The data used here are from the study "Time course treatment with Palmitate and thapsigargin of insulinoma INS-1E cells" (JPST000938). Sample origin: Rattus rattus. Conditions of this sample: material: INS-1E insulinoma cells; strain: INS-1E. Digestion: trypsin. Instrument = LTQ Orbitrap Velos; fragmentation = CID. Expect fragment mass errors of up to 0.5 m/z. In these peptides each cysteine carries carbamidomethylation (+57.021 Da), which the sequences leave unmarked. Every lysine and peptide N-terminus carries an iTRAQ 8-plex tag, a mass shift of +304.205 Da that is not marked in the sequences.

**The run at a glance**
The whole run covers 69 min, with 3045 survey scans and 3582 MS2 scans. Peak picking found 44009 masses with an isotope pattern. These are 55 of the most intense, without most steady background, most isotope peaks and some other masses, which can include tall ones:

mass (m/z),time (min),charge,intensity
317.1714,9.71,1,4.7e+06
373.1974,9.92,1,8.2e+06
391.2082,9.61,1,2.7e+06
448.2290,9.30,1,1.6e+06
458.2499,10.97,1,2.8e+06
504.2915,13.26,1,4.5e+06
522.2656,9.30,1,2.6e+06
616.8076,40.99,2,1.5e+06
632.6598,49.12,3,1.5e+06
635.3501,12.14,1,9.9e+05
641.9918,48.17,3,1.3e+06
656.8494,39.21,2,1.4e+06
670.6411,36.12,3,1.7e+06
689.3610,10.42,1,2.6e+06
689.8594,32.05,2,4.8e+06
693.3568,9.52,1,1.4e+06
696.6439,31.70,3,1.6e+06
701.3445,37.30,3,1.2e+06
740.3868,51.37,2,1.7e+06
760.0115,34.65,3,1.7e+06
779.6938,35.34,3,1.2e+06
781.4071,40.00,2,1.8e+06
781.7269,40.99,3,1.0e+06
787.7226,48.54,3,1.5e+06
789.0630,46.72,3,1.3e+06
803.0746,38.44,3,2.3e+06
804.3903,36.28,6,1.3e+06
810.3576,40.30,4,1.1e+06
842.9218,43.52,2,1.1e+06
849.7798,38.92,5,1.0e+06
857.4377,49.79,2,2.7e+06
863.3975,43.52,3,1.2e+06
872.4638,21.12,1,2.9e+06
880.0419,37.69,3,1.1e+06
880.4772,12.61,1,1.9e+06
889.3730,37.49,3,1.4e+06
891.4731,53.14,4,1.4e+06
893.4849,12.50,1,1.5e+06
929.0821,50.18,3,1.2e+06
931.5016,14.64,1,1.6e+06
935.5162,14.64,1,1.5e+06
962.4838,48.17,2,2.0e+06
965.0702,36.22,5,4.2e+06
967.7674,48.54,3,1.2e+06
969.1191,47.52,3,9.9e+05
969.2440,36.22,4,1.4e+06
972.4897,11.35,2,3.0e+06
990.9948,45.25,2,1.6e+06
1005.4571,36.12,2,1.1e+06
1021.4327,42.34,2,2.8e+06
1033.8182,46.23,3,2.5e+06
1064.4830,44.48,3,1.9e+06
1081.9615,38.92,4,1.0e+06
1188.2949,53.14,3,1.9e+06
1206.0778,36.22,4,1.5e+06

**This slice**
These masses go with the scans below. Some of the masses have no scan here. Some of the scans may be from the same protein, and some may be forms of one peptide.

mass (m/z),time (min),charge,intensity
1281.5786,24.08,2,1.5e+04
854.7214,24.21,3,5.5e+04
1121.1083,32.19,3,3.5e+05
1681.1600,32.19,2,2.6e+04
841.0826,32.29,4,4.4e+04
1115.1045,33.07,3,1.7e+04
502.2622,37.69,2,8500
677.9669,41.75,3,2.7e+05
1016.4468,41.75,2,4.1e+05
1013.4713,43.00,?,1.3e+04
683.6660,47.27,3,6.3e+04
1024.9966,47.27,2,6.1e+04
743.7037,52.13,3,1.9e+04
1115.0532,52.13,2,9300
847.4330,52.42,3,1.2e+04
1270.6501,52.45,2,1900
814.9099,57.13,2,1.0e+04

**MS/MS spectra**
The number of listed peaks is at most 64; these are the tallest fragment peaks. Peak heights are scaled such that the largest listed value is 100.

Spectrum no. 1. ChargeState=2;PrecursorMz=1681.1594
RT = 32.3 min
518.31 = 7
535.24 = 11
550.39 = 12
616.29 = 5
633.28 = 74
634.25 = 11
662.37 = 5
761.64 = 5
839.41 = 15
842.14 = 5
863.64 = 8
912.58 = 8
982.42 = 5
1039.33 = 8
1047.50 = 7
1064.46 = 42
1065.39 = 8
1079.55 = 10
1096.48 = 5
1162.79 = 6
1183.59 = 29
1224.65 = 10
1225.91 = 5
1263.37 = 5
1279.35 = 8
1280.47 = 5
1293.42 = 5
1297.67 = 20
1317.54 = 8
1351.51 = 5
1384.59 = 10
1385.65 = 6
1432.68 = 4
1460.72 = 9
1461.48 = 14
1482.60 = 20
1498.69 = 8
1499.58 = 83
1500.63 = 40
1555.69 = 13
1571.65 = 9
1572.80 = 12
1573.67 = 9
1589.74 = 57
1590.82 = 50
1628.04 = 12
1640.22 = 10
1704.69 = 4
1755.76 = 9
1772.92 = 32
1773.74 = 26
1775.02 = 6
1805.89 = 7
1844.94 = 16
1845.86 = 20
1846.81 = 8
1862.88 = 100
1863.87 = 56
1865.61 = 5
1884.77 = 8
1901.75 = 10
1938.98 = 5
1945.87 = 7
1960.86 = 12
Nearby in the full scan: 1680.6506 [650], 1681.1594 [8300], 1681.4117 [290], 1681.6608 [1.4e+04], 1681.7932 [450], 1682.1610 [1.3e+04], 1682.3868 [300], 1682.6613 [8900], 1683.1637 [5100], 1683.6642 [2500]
Top candidate: VNDGVCDCCDGTDEYNSGTVCENTCR
Probability: 99%
Lower-ranked matches: none
Protein: Glucosidase 2 subunit beta (Prkcsh, F7EM53, Rattus norvegicus)
Fragment annotation:
1862.88  y16
1499.58  b10
633.28  b3
1589.74  y13
1863.87  y16 13C
1590.82  y13 13C
1064.46  b7
1500.63  b10 13C
1772.92  b13
1183.59  y10
1773.74  b13 13C
1845.86  y16-NH3
1297.67  y11
1482.60  b10-NH3
1844.94  y16-H2O
839.41  y6
1960.86  y17-NH3
550.39  y4
1572.80  y13-NH3
634.25  b3 13C
1901.75  b14
1079.55  y9-NH3
1384.59  b9
1224.65  b8
1460.72  y12
1573.67  y13-NH3 13C
1571.65  y13-H2O
1755.76  b13-NH3
1846.81  y16-NH3 13C
1065.39  b7 13C
1884.77  b14-NH3
1039.33  y8
1805.89  y15
1047.50  b7-NH3
518.31  b2
1385.65  b9 13C
761.64  a5
1096.48  y9
616.29  b3-NH3
1704.69  y14

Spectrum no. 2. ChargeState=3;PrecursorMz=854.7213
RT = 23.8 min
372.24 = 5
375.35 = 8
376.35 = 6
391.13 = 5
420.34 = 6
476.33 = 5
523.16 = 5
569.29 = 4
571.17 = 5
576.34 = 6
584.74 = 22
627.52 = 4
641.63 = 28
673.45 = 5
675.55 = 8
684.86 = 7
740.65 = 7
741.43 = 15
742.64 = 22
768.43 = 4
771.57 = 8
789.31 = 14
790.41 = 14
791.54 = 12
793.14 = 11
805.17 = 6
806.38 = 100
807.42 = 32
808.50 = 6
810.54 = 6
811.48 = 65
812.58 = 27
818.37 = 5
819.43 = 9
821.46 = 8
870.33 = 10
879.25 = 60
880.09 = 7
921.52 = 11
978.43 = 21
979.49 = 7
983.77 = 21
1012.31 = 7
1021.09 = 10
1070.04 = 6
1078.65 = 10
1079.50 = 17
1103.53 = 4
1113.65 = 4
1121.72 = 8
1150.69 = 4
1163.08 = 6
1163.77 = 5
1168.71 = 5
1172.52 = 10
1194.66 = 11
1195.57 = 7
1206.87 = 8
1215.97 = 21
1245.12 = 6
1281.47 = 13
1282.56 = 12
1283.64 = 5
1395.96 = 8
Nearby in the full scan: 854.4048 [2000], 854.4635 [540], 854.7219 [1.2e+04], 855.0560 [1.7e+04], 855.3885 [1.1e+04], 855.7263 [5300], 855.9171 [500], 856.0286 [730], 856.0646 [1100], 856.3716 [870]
Top candidate: AHNLQDGQISDTGDPGEDSTSN
Probability: 99%
Lower-ranked matches: none
Protein: Kinesin-like protein KIF21A (Kif21a, D3ZCG2, Rattus norvegicus)
Fragment annotation:
806.38  y8
879.25  b14 2+
807.42  y8 13C
641.63  b9 2+
742.64  b11 2+
584.74  b8 2+
1215.97  b21 2+
983.77  b6
978.43  y10
1079.50  y11
789.31  y8-NH3
1281.47  y13
1282.56  y13 13C
793.14  b12 2+
1194.66  y12
921.52  y9
870.33  b14-H2O 2+ or b14-NH3 2+
1172.52  b20 2+
1206.87  b21-H2O 2+
821.46  b13 2+
1121.72  b19 2+
740.65  b4
979.49  y10 13C
1195.57  y12 13C
1168.71  b8
523.16  y5
391.13  y4-NH3
627.52  b3
1150.69  b8-H2O

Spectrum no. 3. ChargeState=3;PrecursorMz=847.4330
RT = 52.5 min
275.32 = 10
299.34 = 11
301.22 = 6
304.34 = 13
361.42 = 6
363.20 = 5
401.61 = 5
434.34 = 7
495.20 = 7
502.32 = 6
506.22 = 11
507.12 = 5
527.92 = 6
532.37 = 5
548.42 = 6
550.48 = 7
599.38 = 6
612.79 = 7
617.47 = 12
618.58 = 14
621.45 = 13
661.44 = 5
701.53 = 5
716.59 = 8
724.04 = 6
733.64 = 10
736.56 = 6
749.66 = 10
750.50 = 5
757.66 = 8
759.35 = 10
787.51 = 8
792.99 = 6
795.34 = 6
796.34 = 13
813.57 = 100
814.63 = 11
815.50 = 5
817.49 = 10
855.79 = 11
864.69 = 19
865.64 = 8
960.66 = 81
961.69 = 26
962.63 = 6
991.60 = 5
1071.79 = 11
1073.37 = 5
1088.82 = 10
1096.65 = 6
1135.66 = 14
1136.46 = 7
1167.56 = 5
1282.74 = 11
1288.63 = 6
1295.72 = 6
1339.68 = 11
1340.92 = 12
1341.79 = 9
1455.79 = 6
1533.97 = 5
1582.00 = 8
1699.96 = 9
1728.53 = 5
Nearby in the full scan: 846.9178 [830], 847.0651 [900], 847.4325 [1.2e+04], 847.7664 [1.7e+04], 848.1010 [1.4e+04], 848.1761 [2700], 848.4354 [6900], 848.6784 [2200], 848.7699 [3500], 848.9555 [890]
Top candidate: EALTDADDFGLQFPVDLDVR
Probability: 99%
Lower-ranked matches: none
Protein: Phospholipid scramblase 3 (Plscr3, Q6QBQ4, Rattus norvegicus)
Fragment annotation:
813.57  y7
960.66  y8
961.69  y8 13C
864.69  b13 2+
1135.66  b8
618.58  b3
617.47  y5
855.79  b13-H2O 2+
814.63  y7 13C
1282.74  b9
1339.68  b10
1088.82  y9
1699.96  a13
716.59  y6
434.34  b1
502.32  y4
599.38  y5-H2O
661.44  b10-H2O 2+
701.53  b4-H2O

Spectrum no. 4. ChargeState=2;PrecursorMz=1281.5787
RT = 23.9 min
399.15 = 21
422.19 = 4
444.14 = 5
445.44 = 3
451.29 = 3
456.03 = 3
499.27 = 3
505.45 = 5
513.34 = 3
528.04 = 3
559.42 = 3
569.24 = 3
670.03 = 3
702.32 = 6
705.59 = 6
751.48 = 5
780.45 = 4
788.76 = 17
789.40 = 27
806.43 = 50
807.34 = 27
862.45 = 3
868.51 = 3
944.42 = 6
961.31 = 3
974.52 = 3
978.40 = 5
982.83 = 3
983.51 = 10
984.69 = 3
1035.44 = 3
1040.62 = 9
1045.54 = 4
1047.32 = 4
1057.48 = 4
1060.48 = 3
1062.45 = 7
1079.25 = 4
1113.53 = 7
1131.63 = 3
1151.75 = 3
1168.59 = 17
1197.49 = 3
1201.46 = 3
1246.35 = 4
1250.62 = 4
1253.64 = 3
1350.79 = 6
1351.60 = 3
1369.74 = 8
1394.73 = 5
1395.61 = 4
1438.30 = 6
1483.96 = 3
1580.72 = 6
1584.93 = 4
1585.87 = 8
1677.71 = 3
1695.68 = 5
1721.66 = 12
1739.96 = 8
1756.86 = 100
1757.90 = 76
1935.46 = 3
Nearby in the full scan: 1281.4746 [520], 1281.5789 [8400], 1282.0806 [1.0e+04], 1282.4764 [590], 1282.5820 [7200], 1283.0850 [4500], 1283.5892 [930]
The same neutral mass as scan 2, at another charge and at about the same time. Shared peaks include scan 2's b6, b8, y8 and y10.
Top candidate: AHNLQDGQISDTGDPGEDSTSN
Probability: 90%
Lower-ranked matches: none
Protein: Kinesin-like protein KIF21A (Kif21a, D3ZCG2, Rattus norvegicus)
Fragment annotation:
1756.86  b14
1757.90  b14 13C
806.43  y8
789.40  y8-NH3
807.34  y8 13C
1168.59  b8
983.51  b6
1040.62  b7
1739.96  b14-NH3
1062.45  y11-NH3
1350.79  b10-H2O
1394.73  y14
978.40  y10
1584.93  b12
1395.61  y14 13C
1253.64  a9
1351.60  b10-H2O 13C
961.31  y10-NH3
868.51  b5
513.34  b2
1677.71  y17-NH3
1151.75  b8-NH3
984.69  b6 13C

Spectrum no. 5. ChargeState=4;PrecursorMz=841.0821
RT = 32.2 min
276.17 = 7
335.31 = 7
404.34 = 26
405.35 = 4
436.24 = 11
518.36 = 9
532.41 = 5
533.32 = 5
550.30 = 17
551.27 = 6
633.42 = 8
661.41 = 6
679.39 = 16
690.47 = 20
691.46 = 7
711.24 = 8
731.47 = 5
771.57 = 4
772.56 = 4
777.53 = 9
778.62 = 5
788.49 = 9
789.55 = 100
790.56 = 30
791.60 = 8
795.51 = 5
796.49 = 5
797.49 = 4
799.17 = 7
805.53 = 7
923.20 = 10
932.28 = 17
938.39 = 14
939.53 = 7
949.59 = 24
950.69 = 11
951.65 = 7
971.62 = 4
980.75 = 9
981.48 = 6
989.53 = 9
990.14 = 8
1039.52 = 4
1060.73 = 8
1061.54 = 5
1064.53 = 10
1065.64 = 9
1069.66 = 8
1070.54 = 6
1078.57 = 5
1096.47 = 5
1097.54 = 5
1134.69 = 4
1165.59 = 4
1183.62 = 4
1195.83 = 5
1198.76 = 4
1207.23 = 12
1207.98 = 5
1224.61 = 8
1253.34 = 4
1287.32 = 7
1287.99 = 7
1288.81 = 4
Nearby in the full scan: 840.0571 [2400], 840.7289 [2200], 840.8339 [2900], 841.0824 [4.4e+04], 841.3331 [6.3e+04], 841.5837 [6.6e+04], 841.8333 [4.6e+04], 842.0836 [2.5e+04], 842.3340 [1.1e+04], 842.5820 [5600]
Same neutral mass as scan 1, at another charge and at about the same time. Recurring here: that scan's b2, b3, b7, b8, y4, y8, y9 and y10.
Top candidate: VNDGVCDCCDGTDEYNSGTVCENTCR
Probability: 99%
Lower-ranked matches: none
Protein: Glucosidase 2 subunit beta (Prkcsh, F7EM53, Rattus norvegicus)
Fragment annotation:
789.55  b5
790.56  b5 13C
404.34  b1
949.59  b6
690.47  b4
932.28  y16 2+
550.30  y4
679.39  y5
938.39  y7
1207.23  y20 2+
436.24  y3
950.69  b6 13C
1064.53  b7
518.36  b2
989.53  y17 2+
1224.61  b8
633.42  b3
1069.66  y18 2+
939.53  y7 13C
335.31  y2
691.46  b4 13C
551.27  y4 13C
661.41  y5-H2O
1096.47  y9
533.32  y4-NH3
1078.57  y9-H2O
795.51  y13 2+
772.56  b5-NH3
1183.62  y10
771.57  b5-H2O
1039.52  y8
1165.59  y10-H2O
405.35  b1 13C

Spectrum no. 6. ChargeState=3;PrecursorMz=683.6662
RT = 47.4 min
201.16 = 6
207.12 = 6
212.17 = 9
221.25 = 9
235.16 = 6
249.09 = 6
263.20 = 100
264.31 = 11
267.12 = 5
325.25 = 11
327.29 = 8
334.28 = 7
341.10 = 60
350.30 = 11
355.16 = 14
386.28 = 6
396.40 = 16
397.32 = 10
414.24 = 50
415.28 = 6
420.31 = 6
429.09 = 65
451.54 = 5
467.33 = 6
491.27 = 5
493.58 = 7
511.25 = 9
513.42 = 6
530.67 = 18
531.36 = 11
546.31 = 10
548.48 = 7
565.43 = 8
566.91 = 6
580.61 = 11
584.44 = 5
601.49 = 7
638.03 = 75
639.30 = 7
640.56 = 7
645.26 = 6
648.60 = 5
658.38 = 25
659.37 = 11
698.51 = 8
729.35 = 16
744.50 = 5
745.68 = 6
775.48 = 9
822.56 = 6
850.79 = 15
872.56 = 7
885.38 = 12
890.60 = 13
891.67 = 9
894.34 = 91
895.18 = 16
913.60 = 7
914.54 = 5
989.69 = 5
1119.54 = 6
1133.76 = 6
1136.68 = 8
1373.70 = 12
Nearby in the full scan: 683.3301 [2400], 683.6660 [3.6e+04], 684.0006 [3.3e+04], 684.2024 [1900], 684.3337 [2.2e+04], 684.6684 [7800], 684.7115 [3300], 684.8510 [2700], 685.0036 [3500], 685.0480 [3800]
Top candidate: DHGDLAFVDVPNDSPF
Probability: 99%
Lower-ranked matches: none
Protein: Arginase-1 (Arg1, P07824, Rattus norvegicus)
Fragment annotation:
263.20  y2
894.34  b14 2+
638.03  b9 2+
658.38  y6-H2O
530.67  b7 2+
729.35  b4
850.79  b13 2+
890.60  y8
1373.70  b10
350.30  y3
659.37  y6-H2O 13C
580.61  b8 2+
775.48  y7
891.67  y8 13C
1136.68  y10
913.60  b6
1119.54  y10-NH3
420.31  b1
989.69  y9
914.54  b6 13C

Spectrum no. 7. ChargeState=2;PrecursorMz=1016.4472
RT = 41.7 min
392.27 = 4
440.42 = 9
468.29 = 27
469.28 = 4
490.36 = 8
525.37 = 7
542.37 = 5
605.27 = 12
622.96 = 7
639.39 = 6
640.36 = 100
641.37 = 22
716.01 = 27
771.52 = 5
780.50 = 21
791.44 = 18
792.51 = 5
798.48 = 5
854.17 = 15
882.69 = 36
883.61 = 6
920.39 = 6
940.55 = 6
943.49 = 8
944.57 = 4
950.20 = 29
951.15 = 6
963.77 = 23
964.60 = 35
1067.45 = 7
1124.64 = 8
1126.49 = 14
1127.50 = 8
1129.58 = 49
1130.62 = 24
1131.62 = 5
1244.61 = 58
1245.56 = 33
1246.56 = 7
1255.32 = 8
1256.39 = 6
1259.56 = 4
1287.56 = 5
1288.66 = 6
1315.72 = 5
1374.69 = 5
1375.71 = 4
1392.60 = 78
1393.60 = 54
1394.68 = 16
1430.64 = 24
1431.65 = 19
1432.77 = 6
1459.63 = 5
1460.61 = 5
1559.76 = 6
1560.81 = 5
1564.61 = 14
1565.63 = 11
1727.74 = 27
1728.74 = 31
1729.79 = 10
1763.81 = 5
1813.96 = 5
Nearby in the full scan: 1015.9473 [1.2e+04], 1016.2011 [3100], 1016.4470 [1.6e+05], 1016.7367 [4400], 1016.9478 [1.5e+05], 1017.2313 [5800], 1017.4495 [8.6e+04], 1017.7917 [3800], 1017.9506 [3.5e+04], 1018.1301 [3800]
Top candidate: YGDFRADDADEFGYS
Probability: 99%
Lower-ranked matches: none
Protein: Staphylococcal nuclease domain-containing protein 1 (Snd1, Q66X93, Rattus norvegicus)
Fragment annotation:
640.36  b3
1392.60  y12
1244.61  b8
1393.60  y12 13C
1129.58  b7
882.69  b13 2+
1245.56  y11
468.29  b1
716.01  b10 2+
1430.64  b10
1130.62  b7 13C
641.37  b3 13C
780.50  b11 2+
1431.65  b10 13C
854.17  b12 2+
1564.61  y14
1565.63  y14 13C
440.42  a1
943.49  b5
525.37  b2
1246.56  y11 13C
1559.76  b11
1287.56  a9
1763.81  b13
1374.69  y12-H2O
1315.72  b9
1560.81  b11 13C
469.28  b1 13C
1375.71  y12-H2O 13C
944.57  b5 13C

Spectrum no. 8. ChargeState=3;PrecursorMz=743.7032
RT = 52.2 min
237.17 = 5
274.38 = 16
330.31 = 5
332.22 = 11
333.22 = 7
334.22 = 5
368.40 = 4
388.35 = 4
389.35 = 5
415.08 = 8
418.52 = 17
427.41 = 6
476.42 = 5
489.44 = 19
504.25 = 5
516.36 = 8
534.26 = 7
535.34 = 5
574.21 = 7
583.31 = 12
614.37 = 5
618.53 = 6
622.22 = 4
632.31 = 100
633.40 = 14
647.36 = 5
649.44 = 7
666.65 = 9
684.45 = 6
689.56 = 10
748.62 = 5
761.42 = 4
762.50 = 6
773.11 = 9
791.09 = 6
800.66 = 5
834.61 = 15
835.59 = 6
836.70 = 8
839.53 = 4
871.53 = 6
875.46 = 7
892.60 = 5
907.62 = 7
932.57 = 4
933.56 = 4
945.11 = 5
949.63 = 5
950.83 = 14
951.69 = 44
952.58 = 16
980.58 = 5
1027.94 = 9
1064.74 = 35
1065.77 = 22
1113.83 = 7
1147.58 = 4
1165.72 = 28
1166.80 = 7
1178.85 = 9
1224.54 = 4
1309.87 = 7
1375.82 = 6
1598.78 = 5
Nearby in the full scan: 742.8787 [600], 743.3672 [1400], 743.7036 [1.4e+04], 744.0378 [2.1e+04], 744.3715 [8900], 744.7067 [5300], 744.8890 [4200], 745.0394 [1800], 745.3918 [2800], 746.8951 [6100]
Top candidate: LAEAFDITDDSDPFNVR
Probability: 99%
Lower-ranked matches: none
Protein: Nuclear transcription factor, X-box binding 1 (Nfx1, A0ABK0M1C8, Rattus norvegicus)
Fragment annotation:
632.31  b9-H2O 2+ or y5
951.69  b6
1064.74  b7
1165.72  y10
1065.77  b7 13C
489.44  b2
418.52  b1
952.58  b6 13C
274.38  y2
834.61  y7
583.31  y10 2+ or b8 2+
689.56  b4
1027.94  b16 2+
836.70  b5
1166.80  y10 13C
618.53  b3
1375.82  y12-H2O
835.59  y7 13C
949.63  y8
388.35  y3
932.57  y8-NH3

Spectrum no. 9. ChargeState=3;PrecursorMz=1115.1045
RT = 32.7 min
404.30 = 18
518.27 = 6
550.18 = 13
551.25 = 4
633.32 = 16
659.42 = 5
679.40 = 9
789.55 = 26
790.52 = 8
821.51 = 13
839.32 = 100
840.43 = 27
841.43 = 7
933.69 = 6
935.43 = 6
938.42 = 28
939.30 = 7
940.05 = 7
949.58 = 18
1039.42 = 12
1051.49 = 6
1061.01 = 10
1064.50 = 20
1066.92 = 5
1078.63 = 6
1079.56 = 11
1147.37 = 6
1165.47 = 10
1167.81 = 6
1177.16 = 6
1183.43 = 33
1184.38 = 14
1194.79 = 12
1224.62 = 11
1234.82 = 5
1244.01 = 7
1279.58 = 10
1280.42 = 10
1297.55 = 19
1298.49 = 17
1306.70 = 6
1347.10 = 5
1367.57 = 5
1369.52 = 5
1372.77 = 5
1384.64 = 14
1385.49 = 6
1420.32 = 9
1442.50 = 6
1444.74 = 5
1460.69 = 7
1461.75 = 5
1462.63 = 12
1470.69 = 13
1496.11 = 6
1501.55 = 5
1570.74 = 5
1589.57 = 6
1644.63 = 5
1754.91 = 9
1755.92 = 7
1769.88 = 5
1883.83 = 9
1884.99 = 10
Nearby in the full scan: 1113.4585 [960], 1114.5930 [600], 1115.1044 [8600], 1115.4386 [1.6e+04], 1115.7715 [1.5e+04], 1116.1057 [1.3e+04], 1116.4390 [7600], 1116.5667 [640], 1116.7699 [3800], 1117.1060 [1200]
Top candidate: VNDGVCDCCDGT[Dehydrated]DEYNSGTVCENTCR
Probability: 35%
Lower-ranked matches: VNDGVCDCCDGTD[Dehydrated]EYNSGTVCENTCR 25%; VNDGVCDCCD[Dehydrated]GTDEYNSGTVCENTCR 25%
Protein: Glucosidase 2 subunit beta (Prkcsh, F7EM53, Rattus norvegicus)
Fragment annotation under the best match:
839.32  y6
1183.43  y10
938.42  y7
840.43  y6 13C
789.55  b5
1064.50  b7
1297.55  y11
404.30  b1
949.58  b6
1298.49  y11 13C
633.32  b3
1184.38  y10 13C
1384.64  b9
550.18  y4
1470.69  y25 2+
1039.42  y8
1224.62  b8
1884.99  b14 13C
1165.47  y10-H2O
1279.58  y11-H2O
1280.42  y11-H2O 13C
1883.83  b14
679.40  y5
790.52  b5 13C
1244.01  b20-H2O 2+
1460.69  y12
939.30  y7 13C
1589.57  y13
1442.50  y12-H2O
1496.11  b24-H2O 2+
1385.49  b9 13C
518.27  b2
1051.49  y18-H2O 2+
1347.10  y23-H2O 2+
1461.75  y12 13C
1367.57  b9-NH3
551.25  y4 13C

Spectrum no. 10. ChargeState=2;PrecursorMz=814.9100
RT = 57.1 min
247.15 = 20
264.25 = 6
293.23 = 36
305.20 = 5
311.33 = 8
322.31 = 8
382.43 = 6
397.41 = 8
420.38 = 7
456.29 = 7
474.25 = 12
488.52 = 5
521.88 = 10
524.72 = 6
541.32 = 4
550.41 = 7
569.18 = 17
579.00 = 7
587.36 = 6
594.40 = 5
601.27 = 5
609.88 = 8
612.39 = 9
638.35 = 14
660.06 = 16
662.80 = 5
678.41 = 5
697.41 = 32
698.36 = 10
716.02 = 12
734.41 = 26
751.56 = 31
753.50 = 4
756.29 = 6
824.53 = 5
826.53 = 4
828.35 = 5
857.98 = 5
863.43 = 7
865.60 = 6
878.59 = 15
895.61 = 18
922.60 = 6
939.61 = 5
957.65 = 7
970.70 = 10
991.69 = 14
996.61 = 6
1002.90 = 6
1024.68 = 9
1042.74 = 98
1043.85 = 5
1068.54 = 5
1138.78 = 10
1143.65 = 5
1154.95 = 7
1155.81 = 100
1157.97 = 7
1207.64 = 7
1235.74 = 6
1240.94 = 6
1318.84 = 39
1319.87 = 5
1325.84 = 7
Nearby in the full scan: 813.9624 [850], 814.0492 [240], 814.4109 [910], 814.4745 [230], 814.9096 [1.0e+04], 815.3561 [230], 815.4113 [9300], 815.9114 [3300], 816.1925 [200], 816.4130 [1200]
Top candidate: DAFLGSFLYEY
Probability: 99%
Lower-ranked matches: none
Protein: Albumin (ALB, P02769, Bos taurus), a common contaminant
Fragment annotation:
1155.81  b8
1042.74  b7
1318.84  b9
293.23  y2-H2O
751.56  b4
734.41  y5
895.61  b6
878.59  y7
638.35  b3
991.69  y8
474.25  y3
1138.78  y9
1024.68  b7-H2O
311.33  y2
420.38  b1
456.29  y3-H2O
587.36  y4
1319.87  b9 13C
1043.85  b7 13C

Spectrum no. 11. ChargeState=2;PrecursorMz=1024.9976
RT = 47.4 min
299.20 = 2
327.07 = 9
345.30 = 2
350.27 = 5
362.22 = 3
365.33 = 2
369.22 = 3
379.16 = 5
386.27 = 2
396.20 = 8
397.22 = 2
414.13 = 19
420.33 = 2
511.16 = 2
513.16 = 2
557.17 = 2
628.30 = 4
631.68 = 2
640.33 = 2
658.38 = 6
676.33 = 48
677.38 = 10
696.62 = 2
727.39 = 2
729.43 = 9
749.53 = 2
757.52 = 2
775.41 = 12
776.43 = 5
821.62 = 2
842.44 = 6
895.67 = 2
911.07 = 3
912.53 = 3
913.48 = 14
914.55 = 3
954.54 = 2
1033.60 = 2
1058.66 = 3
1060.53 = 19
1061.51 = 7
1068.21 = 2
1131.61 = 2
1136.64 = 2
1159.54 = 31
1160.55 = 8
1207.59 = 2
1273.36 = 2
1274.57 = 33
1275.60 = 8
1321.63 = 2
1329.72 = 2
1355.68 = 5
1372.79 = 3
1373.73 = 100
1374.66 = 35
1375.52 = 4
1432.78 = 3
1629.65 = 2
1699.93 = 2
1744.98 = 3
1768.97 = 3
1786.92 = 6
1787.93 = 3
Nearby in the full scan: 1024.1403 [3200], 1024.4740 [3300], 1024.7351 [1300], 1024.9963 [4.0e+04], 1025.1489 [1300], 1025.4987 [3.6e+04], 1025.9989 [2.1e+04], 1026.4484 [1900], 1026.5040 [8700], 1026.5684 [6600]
The same neutral mass as scan 6, at another charge and at about the same time. Shared peaks include that scan's b1, b4, b6, b10, y3, y7 and y10.
Top candidate: DHGDLAFVDVPNDSPF
Probability: 99%
Lower-ranked matches: none
Protein: Arginase-1 (Arg1, P07824, Rattus norvegicus)
Fragment annotation:
1373.73  b10
676.33  y6
1374.66  b10 13C
1274.57  b9
1159.54  b8
1060.53  b7
913.48  b6
775.41  y7
677.38  y6 13C
729.43  b4
1275.60  b9 13C
1160.55  b8 13C
1061.51  b7 13C
1786.92  b14
658.38  y6-H2O
842.44  b5
776.43  y7 13C
350.27  y3
1355.68  b10-H2O
914.55  b6 13C
1768.97  b14-H2O
1787.93  b14 13C
1629.65  y15
420.33  b1
1207.59  y11
1136.64  y10
1699.93  b13

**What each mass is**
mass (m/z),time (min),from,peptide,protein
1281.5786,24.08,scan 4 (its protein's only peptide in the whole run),AHNLQDGQISDTGDPGEDSTSN,Kif21a (rests on one peptide)
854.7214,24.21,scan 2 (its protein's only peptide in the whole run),AHNLQDGQISDTGDPGEDSTSN,Kif21a (rests on one peptide)
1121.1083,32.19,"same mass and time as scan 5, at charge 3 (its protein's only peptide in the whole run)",VNDGVCDCCDGTDEYNSGTVCENTCR,Prkcsh (rests on one peptide)
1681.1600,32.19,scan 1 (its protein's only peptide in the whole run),VNDGVCDCCDGTDEYNSGTVCENTCR,Prkcsh (rests on one peptide)
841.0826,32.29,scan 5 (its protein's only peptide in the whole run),VNDGVCDCCDGTDEYNSGTVCENTCR,Prkcsh (rests on one peptide)
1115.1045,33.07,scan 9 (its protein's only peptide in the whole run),VNDGVCDCCDGT[Dehydrated]DEYNSGTVCENTCR (site uncertain),Prkcsh (rests on one peptide)
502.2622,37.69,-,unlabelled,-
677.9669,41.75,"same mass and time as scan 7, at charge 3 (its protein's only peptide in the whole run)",YGDFRADDADEFGYS,Snd1 (rests on one peptide)
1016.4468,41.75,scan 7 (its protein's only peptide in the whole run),YGDFRADDADEFGYS,Snd1 (rests on one peptide)
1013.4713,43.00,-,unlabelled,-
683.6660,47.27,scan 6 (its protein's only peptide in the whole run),DHGDLAFVDVPNDSPF,Arg1 (rests on one peptide)
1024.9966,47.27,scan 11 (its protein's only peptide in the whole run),DHGDLAFVDVPNDSPF,Arg1 (rests on one peptide)
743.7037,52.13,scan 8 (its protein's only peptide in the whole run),LAEAFDITDDSDPFNVR,Nfx1 (rests on one peptide)
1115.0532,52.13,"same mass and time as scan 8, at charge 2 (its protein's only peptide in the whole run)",LAEAFDITDDSDPFNVR,Nfx1 (rests on one peptide)
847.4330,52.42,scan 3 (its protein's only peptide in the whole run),EALTDADDFGLQFPVDLDVR,Plscr3 (rests on one peptide)
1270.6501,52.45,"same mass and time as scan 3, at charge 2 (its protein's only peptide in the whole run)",EALTDADDFGLQFPVDLDVR,Plscr3 (rests on one peptide)
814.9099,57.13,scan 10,DAFLGSFLYEY,"ALB of Bos taurus, a contaminant"